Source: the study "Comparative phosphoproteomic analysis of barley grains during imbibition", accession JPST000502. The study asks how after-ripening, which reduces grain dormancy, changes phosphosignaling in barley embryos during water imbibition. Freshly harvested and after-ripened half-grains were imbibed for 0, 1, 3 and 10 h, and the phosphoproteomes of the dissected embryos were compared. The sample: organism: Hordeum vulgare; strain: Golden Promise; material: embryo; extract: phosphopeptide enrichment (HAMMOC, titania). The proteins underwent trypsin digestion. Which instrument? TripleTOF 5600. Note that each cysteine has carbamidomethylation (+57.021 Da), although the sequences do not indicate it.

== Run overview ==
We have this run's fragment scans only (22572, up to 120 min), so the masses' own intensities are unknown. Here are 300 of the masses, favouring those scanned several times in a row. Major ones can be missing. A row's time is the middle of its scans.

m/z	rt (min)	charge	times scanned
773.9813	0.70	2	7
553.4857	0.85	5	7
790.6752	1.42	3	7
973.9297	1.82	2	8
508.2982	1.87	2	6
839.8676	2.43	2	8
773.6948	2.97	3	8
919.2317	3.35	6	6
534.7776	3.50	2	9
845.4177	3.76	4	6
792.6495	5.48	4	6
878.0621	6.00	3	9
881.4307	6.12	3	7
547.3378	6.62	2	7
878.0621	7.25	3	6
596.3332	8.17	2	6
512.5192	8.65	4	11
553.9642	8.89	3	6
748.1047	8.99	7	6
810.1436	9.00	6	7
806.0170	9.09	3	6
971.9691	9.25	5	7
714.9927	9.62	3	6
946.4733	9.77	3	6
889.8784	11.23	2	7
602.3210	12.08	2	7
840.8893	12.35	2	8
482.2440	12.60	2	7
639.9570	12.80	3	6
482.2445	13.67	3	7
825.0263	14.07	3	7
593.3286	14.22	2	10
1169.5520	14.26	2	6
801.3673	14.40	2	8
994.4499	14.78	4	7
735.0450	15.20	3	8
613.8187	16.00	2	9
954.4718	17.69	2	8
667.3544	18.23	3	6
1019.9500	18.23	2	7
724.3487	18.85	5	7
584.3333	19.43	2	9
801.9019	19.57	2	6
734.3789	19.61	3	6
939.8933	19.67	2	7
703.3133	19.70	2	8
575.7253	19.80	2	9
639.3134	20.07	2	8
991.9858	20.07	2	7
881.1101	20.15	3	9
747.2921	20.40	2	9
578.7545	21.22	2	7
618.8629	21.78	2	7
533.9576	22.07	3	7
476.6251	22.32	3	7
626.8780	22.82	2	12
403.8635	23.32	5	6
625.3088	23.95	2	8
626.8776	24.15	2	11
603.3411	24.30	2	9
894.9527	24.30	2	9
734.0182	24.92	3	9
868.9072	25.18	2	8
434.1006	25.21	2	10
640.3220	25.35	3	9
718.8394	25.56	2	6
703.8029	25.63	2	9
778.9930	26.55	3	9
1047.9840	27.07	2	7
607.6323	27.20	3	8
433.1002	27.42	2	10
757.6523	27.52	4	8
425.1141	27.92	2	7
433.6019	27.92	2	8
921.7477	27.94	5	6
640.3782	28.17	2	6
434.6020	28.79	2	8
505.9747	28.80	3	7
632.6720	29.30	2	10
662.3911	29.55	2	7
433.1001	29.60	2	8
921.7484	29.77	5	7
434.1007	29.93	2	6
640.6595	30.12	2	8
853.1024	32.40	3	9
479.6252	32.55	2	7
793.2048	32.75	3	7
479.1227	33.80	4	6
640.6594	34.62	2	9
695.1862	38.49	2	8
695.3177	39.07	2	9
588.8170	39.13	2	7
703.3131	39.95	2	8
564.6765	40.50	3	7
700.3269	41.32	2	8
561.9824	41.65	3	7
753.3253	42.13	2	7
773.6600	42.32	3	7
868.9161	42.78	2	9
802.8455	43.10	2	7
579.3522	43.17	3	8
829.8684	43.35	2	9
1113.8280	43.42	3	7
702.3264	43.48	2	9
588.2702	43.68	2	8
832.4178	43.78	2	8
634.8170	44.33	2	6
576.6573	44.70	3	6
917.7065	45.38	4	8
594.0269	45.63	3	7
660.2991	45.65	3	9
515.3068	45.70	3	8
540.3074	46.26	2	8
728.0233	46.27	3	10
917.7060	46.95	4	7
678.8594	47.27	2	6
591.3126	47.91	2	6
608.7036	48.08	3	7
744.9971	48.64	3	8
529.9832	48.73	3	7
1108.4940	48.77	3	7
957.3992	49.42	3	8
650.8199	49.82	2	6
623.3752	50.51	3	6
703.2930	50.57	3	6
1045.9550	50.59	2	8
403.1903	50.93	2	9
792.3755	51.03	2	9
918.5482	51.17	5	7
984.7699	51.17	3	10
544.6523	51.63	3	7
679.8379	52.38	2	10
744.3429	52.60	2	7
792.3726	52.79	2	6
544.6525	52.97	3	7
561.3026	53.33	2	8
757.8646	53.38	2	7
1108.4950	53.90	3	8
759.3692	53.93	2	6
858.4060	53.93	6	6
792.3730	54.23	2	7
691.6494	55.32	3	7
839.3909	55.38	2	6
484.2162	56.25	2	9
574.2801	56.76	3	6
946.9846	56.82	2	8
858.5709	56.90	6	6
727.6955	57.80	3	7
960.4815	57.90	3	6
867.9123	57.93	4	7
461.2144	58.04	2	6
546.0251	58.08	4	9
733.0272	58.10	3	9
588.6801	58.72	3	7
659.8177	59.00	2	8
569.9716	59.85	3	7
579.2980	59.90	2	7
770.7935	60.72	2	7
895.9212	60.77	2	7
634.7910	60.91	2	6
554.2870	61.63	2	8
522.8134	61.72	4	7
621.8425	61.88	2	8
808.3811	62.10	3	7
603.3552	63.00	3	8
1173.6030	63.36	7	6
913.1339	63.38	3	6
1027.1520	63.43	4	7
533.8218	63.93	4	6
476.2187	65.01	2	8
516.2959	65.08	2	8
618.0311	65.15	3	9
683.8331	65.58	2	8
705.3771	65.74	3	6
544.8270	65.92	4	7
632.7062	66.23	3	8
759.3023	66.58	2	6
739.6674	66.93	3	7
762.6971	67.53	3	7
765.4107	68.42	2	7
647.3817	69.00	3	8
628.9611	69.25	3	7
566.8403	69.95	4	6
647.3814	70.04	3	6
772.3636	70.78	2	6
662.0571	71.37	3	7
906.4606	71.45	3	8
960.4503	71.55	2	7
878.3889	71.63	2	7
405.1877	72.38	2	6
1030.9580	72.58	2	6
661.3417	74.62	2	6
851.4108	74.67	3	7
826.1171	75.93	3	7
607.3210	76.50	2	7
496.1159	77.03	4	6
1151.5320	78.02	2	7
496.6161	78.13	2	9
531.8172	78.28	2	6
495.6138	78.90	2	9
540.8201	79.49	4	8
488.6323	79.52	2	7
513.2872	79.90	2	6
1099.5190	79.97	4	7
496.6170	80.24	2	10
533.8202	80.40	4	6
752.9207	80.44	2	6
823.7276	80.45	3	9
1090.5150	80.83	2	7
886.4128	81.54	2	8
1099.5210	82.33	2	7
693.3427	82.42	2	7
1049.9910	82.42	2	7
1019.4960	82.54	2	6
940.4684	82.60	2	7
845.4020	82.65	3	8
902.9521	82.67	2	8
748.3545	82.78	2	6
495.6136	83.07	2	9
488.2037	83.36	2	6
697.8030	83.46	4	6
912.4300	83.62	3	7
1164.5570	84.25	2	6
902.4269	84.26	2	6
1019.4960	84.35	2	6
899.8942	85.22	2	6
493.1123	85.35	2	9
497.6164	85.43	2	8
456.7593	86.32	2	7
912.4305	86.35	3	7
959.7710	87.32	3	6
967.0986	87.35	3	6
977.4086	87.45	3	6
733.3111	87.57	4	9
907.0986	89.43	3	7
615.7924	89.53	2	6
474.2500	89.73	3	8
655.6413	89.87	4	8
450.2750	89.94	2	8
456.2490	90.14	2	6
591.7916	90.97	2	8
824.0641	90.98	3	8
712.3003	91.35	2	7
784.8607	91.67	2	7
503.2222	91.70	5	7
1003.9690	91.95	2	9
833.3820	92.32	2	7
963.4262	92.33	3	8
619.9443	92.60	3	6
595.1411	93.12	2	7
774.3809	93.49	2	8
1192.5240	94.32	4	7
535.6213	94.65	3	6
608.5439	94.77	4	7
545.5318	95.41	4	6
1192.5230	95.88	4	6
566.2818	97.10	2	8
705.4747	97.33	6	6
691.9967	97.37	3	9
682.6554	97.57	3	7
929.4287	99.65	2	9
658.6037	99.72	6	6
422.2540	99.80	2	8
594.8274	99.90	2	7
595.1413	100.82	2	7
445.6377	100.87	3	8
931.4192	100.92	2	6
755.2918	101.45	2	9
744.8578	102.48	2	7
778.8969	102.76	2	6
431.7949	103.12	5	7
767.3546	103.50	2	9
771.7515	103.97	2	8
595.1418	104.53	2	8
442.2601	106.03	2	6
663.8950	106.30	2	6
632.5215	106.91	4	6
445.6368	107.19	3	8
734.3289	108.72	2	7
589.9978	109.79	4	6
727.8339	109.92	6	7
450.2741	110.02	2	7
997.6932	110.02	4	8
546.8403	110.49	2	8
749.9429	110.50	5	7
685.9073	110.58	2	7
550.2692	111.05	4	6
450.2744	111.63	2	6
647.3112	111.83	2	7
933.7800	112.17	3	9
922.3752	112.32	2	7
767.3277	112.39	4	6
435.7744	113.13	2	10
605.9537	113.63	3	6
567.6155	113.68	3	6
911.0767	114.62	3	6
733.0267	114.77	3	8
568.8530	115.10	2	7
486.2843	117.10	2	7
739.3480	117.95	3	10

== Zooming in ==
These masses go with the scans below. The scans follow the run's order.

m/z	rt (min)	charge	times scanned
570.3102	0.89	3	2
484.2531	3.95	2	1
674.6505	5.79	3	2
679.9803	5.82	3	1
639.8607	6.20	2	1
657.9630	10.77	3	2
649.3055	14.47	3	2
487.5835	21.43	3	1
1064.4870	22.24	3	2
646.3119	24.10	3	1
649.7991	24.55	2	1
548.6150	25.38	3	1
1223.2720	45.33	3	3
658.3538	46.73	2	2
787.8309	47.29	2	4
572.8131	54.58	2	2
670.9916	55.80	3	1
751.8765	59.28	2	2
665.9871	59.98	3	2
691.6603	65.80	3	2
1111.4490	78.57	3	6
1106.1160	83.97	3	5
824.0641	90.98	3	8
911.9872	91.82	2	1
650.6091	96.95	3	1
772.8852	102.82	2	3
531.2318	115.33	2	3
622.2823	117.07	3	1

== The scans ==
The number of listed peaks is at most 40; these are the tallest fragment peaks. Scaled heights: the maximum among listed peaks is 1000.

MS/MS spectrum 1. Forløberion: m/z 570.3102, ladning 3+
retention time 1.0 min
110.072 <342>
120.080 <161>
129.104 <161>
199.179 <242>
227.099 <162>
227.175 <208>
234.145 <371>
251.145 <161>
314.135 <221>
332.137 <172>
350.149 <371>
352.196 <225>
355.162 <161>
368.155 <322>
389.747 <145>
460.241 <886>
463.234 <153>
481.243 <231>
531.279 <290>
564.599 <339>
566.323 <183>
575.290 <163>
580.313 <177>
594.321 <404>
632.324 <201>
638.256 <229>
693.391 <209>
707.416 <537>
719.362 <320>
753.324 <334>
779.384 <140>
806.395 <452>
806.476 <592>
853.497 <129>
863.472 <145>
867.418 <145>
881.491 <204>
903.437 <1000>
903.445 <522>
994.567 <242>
Peak labels: 234.145: y2 +SK; 460.241: y4 +PE; 531.279: y5 +A; 632.324: y6 +T; 719.362: y7 +S; 806.395: y8 +S; 903.445: y9 +P; 227.175: b2 +LL; 594.321: b5 +ETH; 707.416: b6 +L; 806.476: b7 +V; 129.104: y1-H2O; 199.179: a2; 314.135: PES internal; 350.149: ETH-H2O internal; 352.196: THL internal; 368.155: ETH internal; 481.243: LETH internal; 110.072: imm(H)
Top hit: LLETHLVPSSTAPESK (high, 99%)

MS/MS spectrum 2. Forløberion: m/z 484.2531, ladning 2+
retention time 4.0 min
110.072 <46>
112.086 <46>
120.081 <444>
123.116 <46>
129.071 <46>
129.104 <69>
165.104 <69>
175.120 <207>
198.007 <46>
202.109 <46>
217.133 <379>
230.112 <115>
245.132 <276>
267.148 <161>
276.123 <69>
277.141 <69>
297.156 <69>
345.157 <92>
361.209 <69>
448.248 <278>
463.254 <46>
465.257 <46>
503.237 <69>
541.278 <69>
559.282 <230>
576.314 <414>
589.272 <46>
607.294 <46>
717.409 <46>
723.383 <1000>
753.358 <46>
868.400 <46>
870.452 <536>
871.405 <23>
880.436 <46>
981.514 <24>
Peak labels: 175.120: y1 +R; 448.248: y4 +SVS; 576.314: y5 +Q; 723.383: y6 +F; 870.452: y7 +F; 245.132: b2 +PF; 607.294: b5 +FQS; 559.282: y5-NH3; 503.237: b4-NH3; 589.272: b5-H2O; 217.133: a2; 112.086: imm(R-NH3); 120.081: imm(F)
Top hit: PFFQSVSR (high, 99%)

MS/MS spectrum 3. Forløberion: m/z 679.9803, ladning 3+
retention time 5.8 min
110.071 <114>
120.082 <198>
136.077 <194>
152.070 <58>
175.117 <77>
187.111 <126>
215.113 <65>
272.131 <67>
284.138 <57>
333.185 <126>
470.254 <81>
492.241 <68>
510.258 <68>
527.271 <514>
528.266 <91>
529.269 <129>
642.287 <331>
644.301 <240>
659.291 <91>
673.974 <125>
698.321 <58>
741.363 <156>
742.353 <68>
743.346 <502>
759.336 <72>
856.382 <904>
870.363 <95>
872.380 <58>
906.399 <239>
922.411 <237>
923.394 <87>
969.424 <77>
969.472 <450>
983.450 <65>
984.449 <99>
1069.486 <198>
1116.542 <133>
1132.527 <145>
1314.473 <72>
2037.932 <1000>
Peak labels: none
Top hit: no reliable match

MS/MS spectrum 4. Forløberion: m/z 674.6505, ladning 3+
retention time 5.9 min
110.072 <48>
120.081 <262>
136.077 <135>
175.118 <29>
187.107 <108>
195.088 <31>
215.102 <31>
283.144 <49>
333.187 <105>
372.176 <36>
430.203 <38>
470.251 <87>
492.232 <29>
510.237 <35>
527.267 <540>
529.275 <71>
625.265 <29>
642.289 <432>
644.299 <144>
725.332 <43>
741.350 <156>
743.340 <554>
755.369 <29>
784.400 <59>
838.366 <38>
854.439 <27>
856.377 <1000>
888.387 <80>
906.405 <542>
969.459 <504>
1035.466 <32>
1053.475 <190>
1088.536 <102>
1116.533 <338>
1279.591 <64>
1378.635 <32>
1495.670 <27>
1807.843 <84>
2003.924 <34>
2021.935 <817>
Peak labels: 175.118: y1 +R; 333.187: y3 +GT; 470.251: y4 +H; 527.267: y5 +G; 642.289: y6 +D; 743.340: y7 +T; 372.176: y7++; 906.405: y8 +Y; 1053.475: y9 +F; 1378.635: y12 +PDI; 1807.843: y16; 215.102: b2 +DV; 529.275: b5 +GTR; 644.299: b6 +D; 741.350: b7 +P; 856.377: b8 +D; 969.459: b9 +I; 1116.533: b10 +F; 1279.591: b11 +Y; 1495.670: b13 +TD; 510.237: y5-NH3; 625.265: y6-NH3; 725.332: y7-H2O; 888.387: y8-H2O; 1035.466: y9-H2O; 838.366: b8-H2O; 187.107: a2; 1088.536: a10; 2021.935: parent; 195.088: GH internal; 430.203: GTRD internal; 110.072: imm(H); 120.081: imm(F); 136.077: imm(Y)
Top hit: DVGTRDPDIFYTDGHGTR (high, 99%)

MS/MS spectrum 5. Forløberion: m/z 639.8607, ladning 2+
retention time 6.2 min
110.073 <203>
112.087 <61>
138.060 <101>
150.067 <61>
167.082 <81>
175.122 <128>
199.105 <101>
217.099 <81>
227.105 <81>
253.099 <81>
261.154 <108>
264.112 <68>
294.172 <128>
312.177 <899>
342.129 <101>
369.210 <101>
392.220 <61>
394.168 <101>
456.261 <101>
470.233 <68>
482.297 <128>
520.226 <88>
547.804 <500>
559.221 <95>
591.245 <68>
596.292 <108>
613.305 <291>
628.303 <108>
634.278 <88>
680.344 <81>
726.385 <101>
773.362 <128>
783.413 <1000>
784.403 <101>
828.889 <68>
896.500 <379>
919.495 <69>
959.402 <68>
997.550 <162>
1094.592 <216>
Peak labels: 175.122: y1 +R; 312.177: y2 +H; 613.305: y5 +SVD; 726.385: y6 +I; 783.413: y7 +G; 896.500: y8 +I; 997.550: y9 +T; 1094.592: y10 +P; 547.804: y10++; 482.297: PTIGI internal; 110.073: imm(H); 112.087: imm(R-NH3)
Top hit: LAPTIGISVDHR (high, 99%)

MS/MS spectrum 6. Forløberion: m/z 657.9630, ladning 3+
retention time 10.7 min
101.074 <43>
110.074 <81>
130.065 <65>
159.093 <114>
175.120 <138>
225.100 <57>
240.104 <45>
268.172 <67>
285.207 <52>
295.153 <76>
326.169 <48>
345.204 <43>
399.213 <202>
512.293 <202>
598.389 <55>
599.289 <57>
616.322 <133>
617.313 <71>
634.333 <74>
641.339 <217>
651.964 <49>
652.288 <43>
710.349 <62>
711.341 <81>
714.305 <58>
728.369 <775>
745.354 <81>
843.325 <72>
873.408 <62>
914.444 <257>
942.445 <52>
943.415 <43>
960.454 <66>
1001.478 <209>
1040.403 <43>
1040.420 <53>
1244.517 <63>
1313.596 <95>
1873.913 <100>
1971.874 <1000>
Peak labels: 175.120: y1 +R; 399.213: y3 +SH; 512.293: y4 +L; 641.339: y5 +E; 728.369: y6 +S; 914.444: y7 +W; 1001.478: y8 +S; 285.207: b2 +KR; 714.305: b5 +S[+79.9663]FD; 843.325: b6 +E; 1244.517: b9 +QSW; 295.153: y2-NH3; 710.349: y6-H2O; 711.341: y6-NH3; 268.172: b2-NH3; 616.322: b5-H3PO4; 745.354: b6-H3PO4; 873.408: b7-H3PO4; 960.454: b8-H3PO4; 1040.420: b8-H2O; 651.964: parent-H2O+++; 652.288: parent-NH3+++; 1971.874: parent; 225.100: SH internal; 110.074: imm(H); 159.093: imm(W)
Top hit: KRS[+79.9663]FDEQSWSELSHR (high, 99%)

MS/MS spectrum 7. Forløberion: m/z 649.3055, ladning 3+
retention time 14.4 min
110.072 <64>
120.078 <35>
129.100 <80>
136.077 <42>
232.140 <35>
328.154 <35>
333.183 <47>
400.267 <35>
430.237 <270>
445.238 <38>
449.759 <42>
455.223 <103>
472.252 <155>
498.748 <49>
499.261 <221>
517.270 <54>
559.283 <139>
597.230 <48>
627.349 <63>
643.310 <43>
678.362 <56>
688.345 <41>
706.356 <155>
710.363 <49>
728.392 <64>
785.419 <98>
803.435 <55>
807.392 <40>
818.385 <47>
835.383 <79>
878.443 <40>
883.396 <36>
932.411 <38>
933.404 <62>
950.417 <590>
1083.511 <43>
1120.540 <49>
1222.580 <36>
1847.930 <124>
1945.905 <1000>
Peak labels: 232.140: y2 +GR; 333.183: y3 +T; 430.237: y4 +P; 597.230: y5 +S[+79.9663]; 883.396: y8 +GTK; 498.748: y9++ +L; 472.252: b4; 559.283: b5 +S; 706.356: b6 +F; 835.383: b7 +E; 950.417: b8 +D; 1120.540: b10 +LG; 499.261: y5-H3PO4; 627.349: y6-H3PO4; 728.392: y7-H3PO4; 785.419: y8-H3PO4; 449.759: y9-H3PO4++; 455.223: b4-NH3; 688.345: b6-H2O; 932.411: b8-H2O; 933.404: b8-NH3; 807.392: a7; 643.310: parent-H2O+++; 1945.905: parent; 120.078: imm(F)
Top hit: RSLDSFEDLGTKS[+79.9663]PTGR (high, 98%)

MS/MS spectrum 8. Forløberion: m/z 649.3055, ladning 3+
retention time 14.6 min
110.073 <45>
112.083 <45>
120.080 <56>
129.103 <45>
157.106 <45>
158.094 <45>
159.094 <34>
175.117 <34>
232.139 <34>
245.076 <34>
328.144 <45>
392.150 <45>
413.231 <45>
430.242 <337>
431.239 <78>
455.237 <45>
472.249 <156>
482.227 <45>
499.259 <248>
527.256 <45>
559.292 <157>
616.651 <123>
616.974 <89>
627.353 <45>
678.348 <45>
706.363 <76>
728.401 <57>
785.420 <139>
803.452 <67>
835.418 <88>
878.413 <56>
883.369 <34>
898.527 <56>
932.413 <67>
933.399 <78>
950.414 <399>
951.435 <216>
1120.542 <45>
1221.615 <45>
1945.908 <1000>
The same precursor as scan 7 and at about the same time. The peaks in common include that scan's b4, b5, b6, b8, b10, y2 and y4.
Peak labels: 175.117: y1 +R; 232.139: y2 +G; 430.242: y4 +PT; 472.249: b4; 559.292: b5 +S; 706.363: b6 +F; 950.414: b8 +ED; 1120.542: b10 +LG; 158.094: y1-NH3; 499.259: y5-H3PO4; 627.353: y6-H3PO4; 728.401: y7-H3PO4; 785.420: y8-H3PO4; 898.527: y9-H3PO4; 932.413: b8-H2O; 933.399: b8-NH3; 616.651: parent-H3PO4+++; 1945.908: parent; 245.076: ED internal; 120.080: imm(F)
Top hit: RSLDSFEDLGTKS[+79.9663]PTGR (high, 99%)

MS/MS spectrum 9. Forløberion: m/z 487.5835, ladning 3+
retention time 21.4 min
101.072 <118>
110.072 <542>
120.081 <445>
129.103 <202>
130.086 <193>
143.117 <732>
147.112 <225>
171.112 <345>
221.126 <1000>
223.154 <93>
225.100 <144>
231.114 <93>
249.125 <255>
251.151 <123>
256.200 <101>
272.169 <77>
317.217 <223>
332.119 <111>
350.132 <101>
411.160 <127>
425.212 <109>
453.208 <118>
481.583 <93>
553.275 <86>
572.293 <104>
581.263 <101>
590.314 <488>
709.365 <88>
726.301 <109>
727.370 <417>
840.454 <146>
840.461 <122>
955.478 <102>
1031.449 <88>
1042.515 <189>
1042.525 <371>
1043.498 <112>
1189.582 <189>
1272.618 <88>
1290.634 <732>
Peak labels: 147.112: y1 +K; 317.217: y3 +GL; 590.314: y6 +SAD; 727.370: y7 +H; 840.454: y8 +L; 955.478: y9 +D; 1042.515: y10 +S; 1189.582: y11 +F; 1290.634: y12 +T; 171.112: b2 +AV; 129.103: y1-H2O; 130.086: y1-NH3; 709.365: y7-H2O; 1272.618: y12-H2O; 143.117: a2; 481.583: parent-H2O+++; 223.154: LH-CO internal; 251.151: LH internal; 350.132: FSD internal; 411.160: HSAD internal; 453.208: SDLH internal; 110.072: imm(H); 120.081: imm(F)
Top hit: AVTFSDLHSADGLK (high, 99%)

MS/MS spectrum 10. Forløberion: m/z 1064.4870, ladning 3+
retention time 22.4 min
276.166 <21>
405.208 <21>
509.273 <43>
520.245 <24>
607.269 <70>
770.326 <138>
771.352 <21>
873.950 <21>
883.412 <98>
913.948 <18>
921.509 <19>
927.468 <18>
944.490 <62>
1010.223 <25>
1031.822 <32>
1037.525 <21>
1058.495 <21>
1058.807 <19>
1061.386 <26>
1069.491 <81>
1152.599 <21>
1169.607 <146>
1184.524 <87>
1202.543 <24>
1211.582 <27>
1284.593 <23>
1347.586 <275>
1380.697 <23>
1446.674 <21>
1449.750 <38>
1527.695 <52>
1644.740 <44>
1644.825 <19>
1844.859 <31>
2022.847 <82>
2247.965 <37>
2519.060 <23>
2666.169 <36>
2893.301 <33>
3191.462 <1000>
Peak labels: 276.166: y2 +TR; 405.208: y3 +E; 520.245: y4 +D; 607.269: y5 +S; 770.326: y6 +Y; 883.412: y7 +L; 1069.491: y8 +W; 1184.524: y9 +D; 1347.586: y10 +Y; 1446.674: y11 +V; 2022.847: y16; 2247.965: y18 +PQ; 1202.543: y19++ +R; 2519.060: y20 +D; 2666.169: y21 +F; 2893.301: y23 +NL; 944.490: b9; 1169.607: b11 +PQ; 1380.697: b13 +PN; 1644.740: b15 +S[+79.9663]P; 1844.859: b17 +TV; 1211.582: b21++; 509.273: b6-NH3; 927.468: b9-NH3; 1152.599: b11-NH3; 1449.750: b14-H3PO4; 873.950: b17-H3PO4++; 913.948: b17-H2O++; 1284.593: b22-NH3++; 1031.822: parent-H3PO4+++; 1058.495: parent-H2O+++; 1058.807: parent-NH3+++; 3191.462: parent
Top hit: GLGANLFDRPQPNS[+79.9663]PTVYDWLYSDETR (high, 99%)

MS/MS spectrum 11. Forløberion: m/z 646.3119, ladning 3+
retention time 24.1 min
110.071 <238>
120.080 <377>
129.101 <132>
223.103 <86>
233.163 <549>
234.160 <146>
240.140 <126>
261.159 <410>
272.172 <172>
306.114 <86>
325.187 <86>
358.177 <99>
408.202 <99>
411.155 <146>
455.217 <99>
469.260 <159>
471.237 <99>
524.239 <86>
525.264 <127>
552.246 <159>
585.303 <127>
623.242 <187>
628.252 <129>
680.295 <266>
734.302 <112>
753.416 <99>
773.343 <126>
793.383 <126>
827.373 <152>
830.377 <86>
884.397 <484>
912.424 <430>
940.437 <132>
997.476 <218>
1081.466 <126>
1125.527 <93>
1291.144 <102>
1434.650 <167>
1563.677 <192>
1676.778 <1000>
Peak labels: 827.373: y7; 884.397: y8 +G; 997.476: y9 +I; 1125.527: y10 +Q; 1434.650: y13 +DGH; 1563.677: y14 +E; 1676.778: y15 +L; 912.424: y16++ +F; 261.159: b2 +IF; 940.437: b8; 129.101: y1-H2O; 773.343: y14-H2O++; 830.377: y15-NH3++; 233.163: a2; 110.071: imm(H); 120.080: imm(F)
Top hit: IFLEDGHQIGCAQSYAK (high, 99%)

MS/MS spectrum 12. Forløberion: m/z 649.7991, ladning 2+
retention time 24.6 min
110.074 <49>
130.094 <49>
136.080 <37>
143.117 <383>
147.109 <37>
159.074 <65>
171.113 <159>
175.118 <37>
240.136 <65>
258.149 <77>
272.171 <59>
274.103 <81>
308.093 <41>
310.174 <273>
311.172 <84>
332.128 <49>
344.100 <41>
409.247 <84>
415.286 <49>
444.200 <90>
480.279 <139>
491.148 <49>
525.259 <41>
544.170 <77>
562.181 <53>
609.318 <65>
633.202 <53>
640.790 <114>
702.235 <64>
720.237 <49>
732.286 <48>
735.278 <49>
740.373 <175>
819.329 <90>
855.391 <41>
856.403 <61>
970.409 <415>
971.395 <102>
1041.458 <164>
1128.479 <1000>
Peak labels: 310.174: y2 +YK; 409.247: y3 +V; 480.279: y4 +A; 609.318: y5 +E; 740.373: y6 +M; 855.391: y7 +D; 970.409: y8 +D; 1041.458: y9 +A; 1128.479: y10 +S; 171.113: b2 +GI; 258.149: b3 +S; 444.200: b5 +AD; 819.329: b8 +DME; 240.136: b3-H2O; 311.172: b4-H2O; 971.395: b10-H2O; 143.117: a2; 640.790: parent-H2O++; 274.103: SAD internal; 332.128: MEA internal
Top hit: GISADDMEAVYK (high, 99%)

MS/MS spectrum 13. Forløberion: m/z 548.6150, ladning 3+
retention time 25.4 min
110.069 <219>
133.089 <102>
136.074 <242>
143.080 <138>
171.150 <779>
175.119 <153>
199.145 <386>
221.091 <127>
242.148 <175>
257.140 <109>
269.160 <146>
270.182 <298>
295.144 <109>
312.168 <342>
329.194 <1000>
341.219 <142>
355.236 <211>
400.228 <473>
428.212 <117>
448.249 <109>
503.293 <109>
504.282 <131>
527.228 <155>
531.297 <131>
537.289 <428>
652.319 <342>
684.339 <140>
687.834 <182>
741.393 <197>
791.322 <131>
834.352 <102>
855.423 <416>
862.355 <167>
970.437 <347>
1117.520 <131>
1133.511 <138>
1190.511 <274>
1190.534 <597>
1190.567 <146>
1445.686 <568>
Peak labels: 175.119: y1 +R; 329.194: y3 +PG; 400.228: y4 +A; 537.289: y5 +H; 855.423: y8 +NGF; 428.212: y8++; 970.437: y9 +D; 1133.511: y10 +Y; 1190.534: y11 +G; 652.319: y12++ +L; 687.834: y13++ +A; 1445.686: y14 +A; 199.145: b2 +VV; 270.182: b3 +A; 341.219: b4 +A; 312.168: y3-NH3; 171.150: a2; 143.080: AA internal; 221.091: GY internal; 242.148: VAA internal; 355.236: VAAL internal; 110.069: imm(H); 136.074: imm(Y)
Top hit: VVAALGYDNGFHAPGR (high, 99%)

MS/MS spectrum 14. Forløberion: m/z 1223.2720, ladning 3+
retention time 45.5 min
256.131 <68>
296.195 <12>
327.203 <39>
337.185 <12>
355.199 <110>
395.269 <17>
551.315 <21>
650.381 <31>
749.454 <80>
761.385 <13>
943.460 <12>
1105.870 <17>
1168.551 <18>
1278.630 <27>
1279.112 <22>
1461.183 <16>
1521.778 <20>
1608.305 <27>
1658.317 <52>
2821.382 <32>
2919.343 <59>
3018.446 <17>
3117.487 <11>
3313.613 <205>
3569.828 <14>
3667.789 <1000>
Peak labels: 943.460: y8; 1168.551: y10 +PQ; 1521.778: y14; 761.385: y14++; 1278.630: y25++; 2919.343: y28 +PVS[+79.9663]; 3018.446: y29 +V; 3117.487: y30 +V; 3313.613: y32 +PV; 256.131: b3 +SPA; 355.199: b4 +V; 551.315: b6 +PV; 650.381: b7 +V; 749.454: b8 +V; 2821.382: y28-H3PO4; 1608.305: y32-H3PO4++; 337.185: b4-H2O; 327.203: a4; 3667.789: parent; 296.195: VPV internal
Top hit: SPAVPVVVPVS[+79.9663]PSPEVQPAGGDGAPKPQPEEQQQGK (medium, 70%); SPAVPVVVPVSPS[+79.9663]PEVQPAGGDGAPKPQPEEQQQGK (very low, 15%)
The fragments leave the site open.

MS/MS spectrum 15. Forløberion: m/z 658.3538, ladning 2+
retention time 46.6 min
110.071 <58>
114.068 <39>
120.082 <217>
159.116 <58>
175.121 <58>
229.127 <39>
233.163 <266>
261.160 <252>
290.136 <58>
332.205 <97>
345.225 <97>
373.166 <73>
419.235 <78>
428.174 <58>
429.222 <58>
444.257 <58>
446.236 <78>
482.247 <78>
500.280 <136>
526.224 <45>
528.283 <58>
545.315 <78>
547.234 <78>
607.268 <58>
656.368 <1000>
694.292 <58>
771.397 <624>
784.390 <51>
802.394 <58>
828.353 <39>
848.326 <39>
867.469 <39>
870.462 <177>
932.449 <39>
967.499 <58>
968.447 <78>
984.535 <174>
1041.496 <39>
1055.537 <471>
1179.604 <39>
Peak labels: 175.121: y1 +R; 345.225: y3 +VA; 656.368: y6 +PVD; 771.397: y7 +D; 870.462: y8 +V; 1055.537: y10 +AN; 528.283: y10++; 261.160: b2 +FL; 446.236: b4 +AN; 545.315: b5 +V; 229.127: y2-NH3; 967.499: y9-NH3; 429.222: b4-NH3; 233.163: a2; 120.082: imm(F)
Top hit: FLANVDPVDVAR (high, 99%)

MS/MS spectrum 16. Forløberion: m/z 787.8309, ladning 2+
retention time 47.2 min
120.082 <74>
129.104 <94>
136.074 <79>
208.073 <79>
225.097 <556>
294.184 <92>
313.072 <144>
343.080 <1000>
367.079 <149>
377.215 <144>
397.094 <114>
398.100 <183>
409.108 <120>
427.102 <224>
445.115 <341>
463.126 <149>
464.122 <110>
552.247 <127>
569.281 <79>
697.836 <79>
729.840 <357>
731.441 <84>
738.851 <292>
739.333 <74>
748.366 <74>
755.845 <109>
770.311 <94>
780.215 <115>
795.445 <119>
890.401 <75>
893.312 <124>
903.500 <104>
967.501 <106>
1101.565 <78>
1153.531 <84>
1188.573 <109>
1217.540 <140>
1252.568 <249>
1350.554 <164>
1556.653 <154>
Peak labels: 294.184: y2 +FK; 569.281: y4 +QM[+15.9949]; 795.445: y6 +LL; 967.501: y8 +GD; 1350.554: y11 +S[+79.9663]SE; 225.097: b2 +SH; 780.215: b7; 893.312: b8 +L; 129.104: y1-H2O; 552.247: y4-NH3; 903.500: y8-CH4SO; 1252.568: y11-H3PO4; 738.851: parent-H3PO4++; 120.082: imm(F)
Top hit: SHS[+79.9663]SEGDLLQM[+15.9949]FK (low, 55%); SHSS[+79.9663]EGDLLQM[+15.9949]FK (low, 45%)
The fragments leave the site open.

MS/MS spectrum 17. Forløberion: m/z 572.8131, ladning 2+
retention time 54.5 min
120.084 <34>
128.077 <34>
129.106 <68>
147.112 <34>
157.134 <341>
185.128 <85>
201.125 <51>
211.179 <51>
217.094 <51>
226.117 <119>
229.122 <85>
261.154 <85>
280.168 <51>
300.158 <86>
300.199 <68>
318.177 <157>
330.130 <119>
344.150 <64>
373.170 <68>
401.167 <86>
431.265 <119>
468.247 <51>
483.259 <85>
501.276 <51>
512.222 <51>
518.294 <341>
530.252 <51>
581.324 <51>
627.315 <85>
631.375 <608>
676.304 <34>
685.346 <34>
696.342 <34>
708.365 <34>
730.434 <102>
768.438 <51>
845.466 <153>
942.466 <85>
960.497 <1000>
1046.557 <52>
Peak labels: 147.112: y1 +K; 261.154: y2 +N; 318.177: y3 +G; 431.265: y4 +L; 518.294: y5 +S; 631.375: y6 +L; 730.434: y7 +V; 845.466: y8 +D; 960.497: y9 +D; 185.128: b2 +AL; 300.158: b3 +D; 157.134: a2; 201.125: LS internal; 330.130: DDV internal
Top hit: ALDDVLSLGNK (high, 99%)

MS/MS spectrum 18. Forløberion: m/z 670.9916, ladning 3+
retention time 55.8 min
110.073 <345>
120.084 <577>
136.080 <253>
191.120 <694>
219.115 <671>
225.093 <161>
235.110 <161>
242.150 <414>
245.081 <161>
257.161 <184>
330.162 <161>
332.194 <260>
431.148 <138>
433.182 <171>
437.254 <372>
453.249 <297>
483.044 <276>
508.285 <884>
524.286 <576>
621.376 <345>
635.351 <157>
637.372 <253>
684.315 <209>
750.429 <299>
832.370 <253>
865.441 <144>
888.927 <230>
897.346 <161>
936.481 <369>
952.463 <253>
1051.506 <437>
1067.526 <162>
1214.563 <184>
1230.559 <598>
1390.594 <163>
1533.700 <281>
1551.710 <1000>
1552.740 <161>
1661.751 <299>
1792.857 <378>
Peak labels: 437.254: y3 +YVR; 508.285: y4 +A; 621.376: y5 +I; 750.429: y6 +E; 865.441: y7 +D; 936.481: y8 +A; 1051.506: y9 +D; 1214.563: y10 +Y; 684.315: y11++ +H[+15.9949]; 1551.710: y13 +PS; 1792.857: y15 +LQ; 219.115: b2 +AF; 332.194: b3 +L; 1390.594: b12; 257.161: y2-NH3; 1533.700: y13-H2O; 1661.751: y14-H2O; 191.120: a2; 235.110: AY internal; 242.150: LQ internal; 110.073: imm(H)
Top hit: AFLQPSH[+15.9949]YDADEIAYVR (medium, 70%)

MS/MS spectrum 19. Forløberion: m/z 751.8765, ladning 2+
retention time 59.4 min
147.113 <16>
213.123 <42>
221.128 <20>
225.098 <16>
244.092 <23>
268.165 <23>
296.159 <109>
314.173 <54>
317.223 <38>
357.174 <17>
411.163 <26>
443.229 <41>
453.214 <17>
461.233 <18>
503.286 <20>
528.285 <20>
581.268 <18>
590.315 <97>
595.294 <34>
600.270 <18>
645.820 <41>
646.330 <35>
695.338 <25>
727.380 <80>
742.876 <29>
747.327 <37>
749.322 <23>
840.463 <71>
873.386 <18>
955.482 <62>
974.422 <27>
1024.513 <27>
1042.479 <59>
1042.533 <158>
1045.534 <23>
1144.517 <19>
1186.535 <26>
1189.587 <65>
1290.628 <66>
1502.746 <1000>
Relative to scan 9, this peptide measures about 42.01 Da heavier. Shared peaks include that scan's y3, y6, y7, y8, y9, y10, y11 and y12. Moved by the same mass: scan 9's b2 to 213.123.
Peak labels: 147.113: y1 +K; 317.223: y3 +GL; 503.286: y5 +AD; 590.315: y6 +S; 727.380: y7 +H; 840.463: y8 +L; 955.482: y9 +D; 1042.533: y10 +S; 1189.587: y11 +F; 595.294: y11++; 1290.628: y12 +T; 645.820: y12++; 213.123: b2 +[+42.0106]-AV; 314.173: b3 +T; 461.233: b4 +F; 1186.535: b11; 1024.513: y10-H2O; 296.159: b3-H2O; 443.229: b4-H2O; 742.876: parent-H2O++; 1502.746: parent; 225.098: HS internal; 244.092: ADG internal; 357.174: ADGL internal; 411.163: HSAD internal
Top hit: [+42.0106]-AVTFSDLHSADGLK (high, 99%)

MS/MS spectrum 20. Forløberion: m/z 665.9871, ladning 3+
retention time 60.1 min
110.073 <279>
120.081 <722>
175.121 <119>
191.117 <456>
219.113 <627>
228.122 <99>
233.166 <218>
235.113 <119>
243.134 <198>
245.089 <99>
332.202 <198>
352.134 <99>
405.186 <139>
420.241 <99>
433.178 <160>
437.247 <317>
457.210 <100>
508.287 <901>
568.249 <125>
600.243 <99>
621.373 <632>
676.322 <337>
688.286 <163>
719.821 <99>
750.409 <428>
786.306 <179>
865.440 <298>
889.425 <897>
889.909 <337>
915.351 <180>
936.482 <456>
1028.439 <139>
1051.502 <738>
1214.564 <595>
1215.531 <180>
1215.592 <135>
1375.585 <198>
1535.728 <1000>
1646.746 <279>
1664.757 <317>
Peak labels: 175.121: y1 +R; 437.247: y3 +YV; 508.287: y4 +A; 621.373: y5 +I; 750.409: y6 +E; 865.440: y7 +D; 936.482: y8 +A; 1051.502: y9 +D; 1214.564: y10 +Y; 676.322: y11++ +H; 719.821: y12++ +S; 1535.728: y13 +P; 1664.757: y14 +Q[+0.9840]; 889.425: y15++ +L; 219.113: b2 +AF; 332.202: b3 +L; 1375.585: b12; 688.286: b12++; 1646.746: y14-H2O; 191.117: a2; 243.134: LQ[+0.9840] internal; 600.243: PSHYD internal; 110.073: imm(H); 120.081: imm(F)
Top hit: AFLQ[+0.9840]PSHYDADEIAYVR (high, 98%)

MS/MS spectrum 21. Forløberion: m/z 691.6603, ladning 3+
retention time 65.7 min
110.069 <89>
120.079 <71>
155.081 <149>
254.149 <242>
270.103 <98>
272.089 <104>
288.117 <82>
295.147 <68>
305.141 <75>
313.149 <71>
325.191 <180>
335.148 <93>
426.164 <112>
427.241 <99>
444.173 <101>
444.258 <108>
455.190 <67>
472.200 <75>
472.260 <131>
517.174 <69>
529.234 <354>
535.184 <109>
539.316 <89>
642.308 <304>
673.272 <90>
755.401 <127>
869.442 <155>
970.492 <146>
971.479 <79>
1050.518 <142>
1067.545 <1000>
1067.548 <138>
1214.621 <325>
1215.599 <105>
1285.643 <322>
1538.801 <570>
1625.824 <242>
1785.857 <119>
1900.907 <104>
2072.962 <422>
Peak labels: 335.148: y2 +CR; 472.200: y3 +H; 529.234: y4 +G; 642.308: y5 +L; 755.401: y6 +L; 869.442: y7 +N; 970.492: y8 +T; 1067.545: y9 +P; 1214.621: y10 +F; 1285.643: y11 +A; 1538.801: y14 +PGV; 1625.824: y15 +S; 1785.857: y16 +C; 1900.907: y17 +D; 288.117: b3 +ATD; 535.184: b5 +CS; 455.190: y3-NH3; 313.149: y5-NH3++; 1050.518: y9-NH3; 155.081: b2-H2O; 270.103: b3-H2O; 517.174: b5-H2O; 2072.962: parent; 254.149: PGV internal; 325.191: PGVA internal; 472.260: PGVAF internal; 110.069: imm(H); 120.079: imm(F)
Top hit: ATDCSPGVAFPTNLLGHCR (high, 99%)

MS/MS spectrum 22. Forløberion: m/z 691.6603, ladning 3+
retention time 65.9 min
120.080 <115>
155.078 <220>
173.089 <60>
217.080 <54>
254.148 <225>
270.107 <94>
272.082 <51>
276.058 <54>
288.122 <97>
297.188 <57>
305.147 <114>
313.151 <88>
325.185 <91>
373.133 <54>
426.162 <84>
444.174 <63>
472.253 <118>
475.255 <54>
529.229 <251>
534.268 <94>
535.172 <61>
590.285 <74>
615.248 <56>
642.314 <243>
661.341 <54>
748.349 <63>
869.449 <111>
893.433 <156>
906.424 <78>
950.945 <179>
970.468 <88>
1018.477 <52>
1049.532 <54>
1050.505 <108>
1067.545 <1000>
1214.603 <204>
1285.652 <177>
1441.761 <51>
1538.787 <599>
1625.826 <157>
Same precursor as scan 21 and at about the same time. Recurring here: scan 21's y4, y5, y7, y9, y10, y11, y14 and y15.
Peak labels: 529.229: y4; 642.314: y5 +L; 869.449: y7 +NL; 1067.545: y9 +PT; 534.268: y9++; 1214.603: y10 +F; 1285.652: y11 +A; 1441.761: y13 +GV; 1538.787: y14 +P; 1625.826: y15 +S; 893.433: y16++ +C; 950.945: y17++ +D; 173.089: b2 +AT; 288.122: b3 +D; 535.172: b5 +CS; 313.151: y5-NH3++; 1049.532: y9-H2O; 1050.505: y9-NH3; 270.107: b3-H2O; 217.080: TD internal; 254.148: PGV internal; 325.185: PGVA internal; 472.253: PGVAF internal; 120.080: imm(F)
Top hit: ATDCSPGVAFPTNLLGHCR (high, 99%)

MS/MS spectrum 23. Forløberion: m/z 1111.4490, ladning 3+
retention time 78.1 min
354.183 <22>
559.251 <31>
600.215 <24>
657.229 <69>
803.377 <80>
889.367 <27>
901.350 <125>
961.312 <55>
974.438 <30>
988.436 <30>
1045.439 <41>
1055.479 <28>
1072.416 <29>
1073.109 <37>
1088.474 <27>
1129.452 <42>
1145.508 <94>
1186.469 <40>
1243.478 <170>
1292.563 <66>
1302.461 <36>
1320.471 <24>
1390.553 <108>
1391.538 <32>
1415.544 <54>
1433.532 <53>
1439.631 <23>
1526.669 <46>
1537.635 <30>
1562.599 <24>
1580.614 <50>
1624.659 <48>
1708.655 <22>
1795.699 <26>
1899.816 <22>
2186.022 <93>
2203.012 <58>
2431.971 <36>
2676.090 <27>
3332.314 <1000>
Peak labels: 600.215: y6; 657.229: y7 +G; 901.350: y9 +PF; 1072.416: y11 +GN; 1129.452: y12 +G; 1186.469: y13 +G; 1243.478: y14 +G; 1390.553: y15 +F; 1537.635: y16 +F; 1624.659: y17 +S; 1899.816: y19 +FQ; 961.312: b10; 1320.471: b13 +PFD; 1433.532: b14 +I; 1580.614: b15 +F; 1708.655: b16 +Q; 1795.699: b17 +S; 1045.439: b19++ +FF; 2431.971: b24; 2676.090: b26 +PF; 559.251: y7-H3PO4; 803.377: y9-H3PO4; 974.438: y11-H3PO4; 1088.474: y13-H3PO4; 1145.508: y14-H3PO4; 1292.563: y15-H3PO4; 1439.631: y16-H3PO4; 1526.669: y17-H3PO4; 1302.461: b13-H2O; 1415.544: b14-H2O; 1562.599: b15-H2O; 889.367: b17-H2O++; 3332.314: parent
Top hit: EGM[+15.9949]GGGGM[+15.9949]HDPFDIFQSFFGGGGNPFGGGGS[+79.9663]SR (low, 45%); EGM[+15.9949]GGGGM[+15.9949]HDPFDIFQSFFGGGGNPFGGGGSS[+79.9663]R (low, 45%)
The fragments leave the site open.

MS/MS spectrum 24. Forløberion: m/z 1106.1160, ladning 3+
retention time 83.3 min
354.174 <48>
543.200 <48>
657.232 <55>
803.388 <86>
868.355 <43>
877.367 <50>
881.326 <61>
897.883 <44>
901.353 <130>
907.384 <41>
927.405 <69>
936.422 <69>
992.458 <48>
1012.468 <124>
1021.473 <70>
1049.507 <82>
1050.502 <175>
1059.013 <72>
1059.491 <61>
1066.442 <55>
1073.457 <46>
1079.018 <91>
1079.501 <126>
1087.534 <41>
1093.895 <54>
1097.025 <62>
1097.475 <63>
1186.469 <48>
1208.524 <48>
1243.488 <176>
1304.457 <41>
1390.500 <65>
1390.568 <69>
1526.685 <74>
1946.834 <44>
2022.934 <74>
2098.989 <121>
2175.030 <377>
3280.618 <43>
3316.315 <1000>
Peak labels: 543.200: y5; 657.232: y7 +GG; 901.353: y9 +PF; 1186.469: y13; 1243.488: y14 +G; 1390.568: y15 +F; 1304.457: b13; 803.388: y9-H3PO4; 1526.685: y17-H3PO4; 868.355: y18-NH3++; 881.326: b10-CH4SO; 1073.457: parent-H3PO4+++; 3316.315: parent
Top hit: EGMGGGGM[+15.9949]HDPFDIFQSFFGGGGNPFGGGGS[+79.9663]SR (very low, 35%); EGM[+15.9949]GGGGMHDPFDIFQSFFGGGGNPFGGGGS[+79.9663]SR (very low, 25%); EGM[+15.9949]GGGGMHDPFDIFQSFFGGGGNPFGGGGSS[+79.9663]R (very low, 25%)
The fragments leave the site open.

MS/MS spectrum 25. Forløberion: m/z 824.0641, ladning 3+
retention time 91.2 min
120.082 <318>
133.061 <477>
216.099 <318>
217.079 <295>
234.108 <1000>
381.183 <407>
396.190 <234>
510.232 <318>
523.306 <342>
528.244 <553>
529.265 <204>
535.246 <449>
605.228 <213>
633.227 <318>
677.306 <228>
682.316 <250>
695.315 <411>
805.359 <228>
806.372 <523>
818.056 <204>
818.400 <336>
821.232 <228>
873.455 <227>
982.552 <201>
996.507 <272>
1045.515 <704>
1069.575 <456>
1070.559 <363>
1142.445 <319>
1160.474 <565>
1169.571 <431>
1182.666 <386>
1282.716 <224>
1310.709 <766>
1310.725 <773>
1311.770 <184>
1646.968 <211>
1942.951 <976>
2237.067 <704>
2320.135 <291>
Peak labels: 133.061: y1 +N; 234.108: y2 +T; 381.183: y3 +F; 528.244: y4 +F; 1160.474: y10; 523.306: b5; 982.552: b10; 1069.575: b11 +S; 1182.666: b12 +L; 1310.725: b13 +Q; 1942.951: b19; 1045.515: b20++ +F; 2237.067: b21 +F; 1169.571: b22++ +T; 216.099: y2-H2O; 217.079: y2-NH3; 510.232: y4-H2O; 1142.445: y10-H2O; 873.455: b18-H3PO4++; 2320.135: b22-H2O; 818.056: parent-H2O+++; 818.400: parent-NH3+++; 396.190: FFT internal; 633.227: PDS[+79.9663]PGV internal; 120.082: imm(F)
Top hit: APTPRPPPPASLQPDS[+79.9663]PGVFFTN (fairly high, 90%)

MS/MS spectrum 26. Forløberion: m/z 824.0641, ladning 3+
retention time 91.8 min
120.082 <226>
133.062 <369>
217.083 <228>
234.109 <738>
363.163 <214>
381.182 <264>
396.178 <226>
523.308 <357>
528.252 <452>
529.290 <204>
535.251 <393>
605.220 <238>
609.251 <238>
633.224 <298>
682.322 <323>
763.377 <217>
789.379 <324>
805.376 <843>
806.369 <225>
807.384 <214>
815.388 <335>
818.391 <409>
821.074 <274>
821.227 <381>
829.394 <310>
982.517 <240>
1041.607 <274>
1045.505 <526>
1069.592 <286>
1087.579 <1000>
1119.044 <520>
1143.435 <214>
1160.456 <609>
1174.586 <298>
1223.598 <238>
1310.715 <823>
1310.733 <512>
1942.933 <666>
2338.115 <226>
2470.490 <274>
The same precursor as scan 25. Shared peaks include that scan's b13, b19, b20++, y1, y2, y3, y4 and y10.
Peak labels: 133.062: y1 +N; 234.109: y2 +T; 381.182: y3 +F; 528.252: y4 +F; 1160.456: y10; 523.308: b5; 1069.592: b11; 1310.715: b13 +LQ; 1942.933: b19; 1045.505: b20++ +F; 1119.044: b21++ +F; 2338.115: b22 +T; 217.083: y2-NH3; 363.163: y3-H2O; 763.377: y7-H2O; 1143.435: y10-NH3; 818.391: parent-NH3+++; 633.224: PDS[+79.9663]PGV internal; 120.082: imm(F)
Top hit: APTPRPPPPASLQPDS[+79.9663]PGVFFTN (fairly high, 90%)

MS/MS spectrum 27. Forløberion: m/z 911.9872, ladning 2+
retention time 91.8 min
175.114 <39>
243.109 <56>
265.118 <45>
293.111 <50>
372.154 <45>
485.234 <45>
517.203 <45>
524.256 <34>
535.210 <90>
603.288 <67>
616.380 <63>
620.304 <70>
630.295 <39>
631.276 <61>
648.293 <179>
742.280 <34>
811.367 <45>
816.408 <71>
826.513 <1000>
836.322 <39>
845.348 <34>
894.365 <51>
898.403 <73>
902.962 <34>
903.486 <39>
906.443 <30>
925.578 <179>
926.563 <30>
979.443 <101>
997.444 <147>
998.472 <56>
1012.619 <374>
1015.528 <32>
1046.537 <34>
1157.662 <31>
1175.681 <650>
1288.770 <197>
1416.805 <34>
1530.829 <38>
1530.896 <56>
Peak labels: 616.380: y6; 826.513: y8 +PL; 925.578: y9 +V; 1012.619: y10 +S; 1175.681: y11 +Y; 1288.770: y12 +I; 1416.805: y13 +Q; 293.111: b2 +YE; 535.210: b5 +GGQ; 648.293: b6 +I; 811.367: b7 +Y; 898.403: b8 +S; 997.444: b9 +V; 1157.662: y11-H2O; 517.203: b5-H2O; 630.295: b6-H2O; 631.276: b6-NH3; 979.443: b9-H2O; 265.118: a2; 620.304: a6; 903.486: parent-NH3++; 243.109: GGQ internal; 372.154: EGGQ internal
Top hit: YEGGQIYSVPLGGTILR (high, 99%)

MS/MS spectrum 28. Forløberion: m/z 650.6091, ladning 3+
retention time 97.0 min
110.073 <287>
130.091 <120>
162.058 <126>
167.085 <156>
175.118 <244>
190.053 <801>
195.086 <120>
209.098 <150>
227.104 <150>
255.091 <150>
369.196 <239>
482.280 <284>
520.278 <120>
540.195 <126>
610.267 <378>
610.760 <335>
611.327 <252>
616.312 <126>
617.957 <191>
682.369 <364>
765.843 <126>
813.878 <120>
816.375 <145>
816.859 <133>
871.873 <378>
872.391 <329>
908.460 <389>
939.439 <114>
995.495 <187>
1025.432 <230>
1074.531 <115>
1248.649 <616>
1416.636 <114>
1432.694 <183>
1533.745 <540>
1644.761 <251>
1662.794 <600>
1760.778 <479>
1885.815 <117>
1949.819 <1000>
Peak labels: 175.118: y1 +R; 369.196: y3 +GH; 482.280: y4 +I; 611.327: y5 +E; 682.369: y6 +A; 908.460: y8 +PE; 995.495: y9 +S; 1248.649: y11 +PR; 765.843: y13++ +DS[+79.9663]; 816.375: y14++ +T; 1760.778: y15 +E; 190.053: b1 +[+42.0106]-M[+15.9949]; 616.312: y11-NH3++; 1432.694: y13-H3PO4; 1533.745: y14-H3PO4; 1662.794: y15-H3PO4; 871.873: y15-H2O++; 162.058: a1; 617.957: parent-H3PO4+++; 1949.819: parent; 195.086: GH internal; 227.104: PE internal; 110.073: imm(H)
Top hit: [+42.0106]-M[+15.9949]ETDS[+79.9663]PRSPEAEIGHR (high, 98%)

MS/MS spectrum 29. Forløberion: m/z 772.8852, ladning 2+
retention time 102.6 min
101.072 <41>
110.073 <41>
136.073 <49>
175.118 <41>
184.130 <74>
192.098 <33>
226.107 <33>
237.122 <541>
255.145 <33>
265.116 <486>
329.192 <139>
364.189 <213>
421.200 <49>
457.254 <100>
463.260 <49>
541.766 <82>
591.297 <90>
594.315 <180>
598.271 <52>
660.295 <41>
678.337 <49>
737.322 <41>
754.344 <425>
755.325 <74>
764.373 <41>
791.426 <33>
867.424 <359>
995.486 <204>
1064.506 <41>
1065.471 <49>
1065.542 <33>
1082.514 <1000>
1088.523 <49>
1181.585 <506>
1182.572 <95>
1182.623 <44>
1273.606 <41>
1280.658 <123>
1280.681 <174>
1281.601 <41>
Peak labels: 175.118: y1 +R; 329.192: y3 +GP; 457.254: y4 +Q; 594.315: y5 +H; 754.344: y6 +C; 867.424: y7 +I; 995.486: y8 +Q; 1082.514: y9 +S; 541.766: y9++; 1181.585: y10 +V; 591.297: y10++; 1280.658: y11 +V; 265.116: b2 +TY; 364.189: b3 +V; 463.260: b4 +V; 678.337: b6 +SQ; 791.426: b7 +I; 1088.523: b9 +CH; 1273.606: b11 +QG; 255.145: y2-NH3; 737.322: y6-NH3; 1064.506: y9-H2O; 1065.471: y9-NH3; 237.122: a2; 764.373: parent-NH3++; 101.072: imm(Q); 110.073: imm(H); 136.073: imm(Y)
Top hit: TYVVSQICHQGPR (high, 99%)

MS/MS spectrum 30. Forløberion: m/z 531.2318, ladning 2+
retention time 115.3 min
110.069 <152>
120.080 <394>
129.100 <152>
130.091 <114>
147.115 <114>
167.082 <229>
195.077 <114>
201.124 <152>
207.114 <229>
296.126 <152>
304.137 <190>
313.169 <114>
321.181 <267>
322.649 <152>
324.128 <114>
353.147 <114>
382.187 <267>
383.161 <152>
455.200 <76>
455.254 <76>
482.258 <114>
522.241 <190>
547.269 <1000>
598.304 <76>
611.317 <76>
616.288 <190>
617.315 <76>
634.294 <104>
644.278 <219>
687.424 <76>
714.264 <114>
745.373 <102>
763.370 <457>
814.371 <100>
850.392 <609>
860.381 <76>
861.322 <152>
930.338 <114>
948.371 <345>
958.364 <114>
Peak labels: 147.115: y1 +K; 321.181: y3 +SS; 547.269: y5 +PE; 714.264: y6 +S[+79.9663]; 861.322: y7 +F; 948.371: y8 +S; 201.124: b2 +LS; 616.288: y6-H3PO4; 763.370: y7-H3PO4; 382.187: y7-H3PO4++; 850.392: y8-H3PO4; 120.080: imm(F)
Top hit: LSFS[+79.9663]PESSK (high, 99%)

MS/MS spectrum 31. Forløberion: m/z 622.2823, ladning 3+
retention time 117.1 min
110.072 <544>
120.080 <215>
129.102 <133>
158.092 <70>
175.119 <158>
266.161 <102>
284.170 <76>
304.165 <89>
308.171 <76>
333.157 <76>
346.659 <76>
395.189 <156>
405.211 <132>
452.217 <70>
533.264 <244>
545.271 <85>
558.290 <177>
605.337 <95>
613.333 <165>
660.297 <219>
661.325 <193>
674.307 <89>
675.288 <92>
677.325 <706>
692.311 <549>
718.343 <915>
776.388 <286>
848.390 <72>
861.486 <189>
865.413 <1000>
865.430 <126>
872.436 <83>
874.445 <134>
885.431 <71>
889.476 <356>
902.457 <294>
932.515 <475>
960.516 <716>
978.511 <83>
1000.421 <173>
Peak labels: 175.119: y1 +R; 304.165: y2 +E; 405.211: y3 +T; 533.264: y4 +Q; 661.325: y5 +Q; 718.343: y6 +G; 865.413: y7 +F; 978.511: y8 +I; 308.171: b3 +GLH; 1000.421: b10; 158.092: y1-NH3; 848.390: y7-NH3; 692.311: b8-H3PO4; 346.659: b8-H3PO4++; 395.189: b9-H3PO4++; 902.457: b10-H3PO4; 333.157: FGQ internal; 110.072: imm(H); 120.080: imm(F)
Top hit: GLHSNGS[+79.9663]GPIFGQQTER (low, 60%); GLHS[+79.9663]NGSGPIFGQQTER (very low, 35%)
The fragments leave the site open.

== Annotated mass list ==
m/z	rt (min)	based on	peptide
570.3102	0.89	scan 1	LLETHLVPSSTAPESK
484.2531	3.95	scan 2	PFFQSVSR
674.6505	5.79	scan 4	DVGTRDPDIFYTDGHGTR
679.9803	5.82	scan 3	unlabelled
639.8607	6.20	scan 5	LAPTIGISVDHR
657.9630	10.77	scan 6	KRS[+79.9663]FDEQSWSELSHR
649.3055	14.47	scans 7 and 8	RSLDSFEDLGTKS[+79.9663]PTGR
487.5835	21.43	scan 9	AVTFSDLHSADGLK
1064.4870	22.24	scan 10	GLGANLFDRPQPNS[+79.9663]PTVYDWLYSDETR
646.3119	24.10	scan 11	IFLEDGHQIGCAQSYAK
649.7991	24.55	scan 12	GISADDMEAVYK
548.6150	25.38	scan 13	VVAALGYDNGFHAPGR
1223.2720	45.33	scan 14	SPAVPVVVPVS[+79.9663]PSPEVQPAGGDGAPKPQPEEQQQGK (site uncertain)
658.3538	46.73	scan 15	FLANVDPVDVAR
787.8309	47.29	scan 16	SHS[+79.9663]SEGDLLQM[+15.9949]FK (site uncertain)
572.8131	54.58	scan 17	ALDDVLSLGNK
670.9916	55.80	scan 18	AFLQPSH[+15.9949]YDADEIAYVR (uncertain)
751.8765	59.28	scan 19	[+42.0106]-AVTFSDLHSADGLK
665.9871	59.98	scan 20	AFLQ[+0.9840]PSHYDADEIAYVR
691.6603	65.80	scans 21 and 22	ATDCSPGVAFPTNLLGHCR
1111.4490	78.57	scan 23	EGM[+15.9949]GGGGM[+15.9949]HDPFDIFQSFFGGGGNPFGGGGS[+79.9663]SR (site uncertain)
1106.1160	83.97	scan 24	EGMGGGGM[+15.9949]HDPFDIFQSFFGGGGNPFGGGGS[+79.9663]SR (site uncertain)
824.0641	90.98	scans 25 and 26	APTPRPPPPASLQPDS[+79.9663]PGVFFTN
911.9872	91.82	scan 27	YEGGQIYSVPLGGTILR
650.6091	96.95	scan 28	[+42.0106]-M[+15.9949]ETDS[+79.9663]PRSPEAEIGHR
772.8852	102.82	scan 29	TYVVSQICHQGPR
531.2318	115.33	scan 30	LSFS[+79.9663]PESSK
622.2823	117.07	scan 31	GLHSNGS[+79.9663]GPIFGQQTER (site uncertain)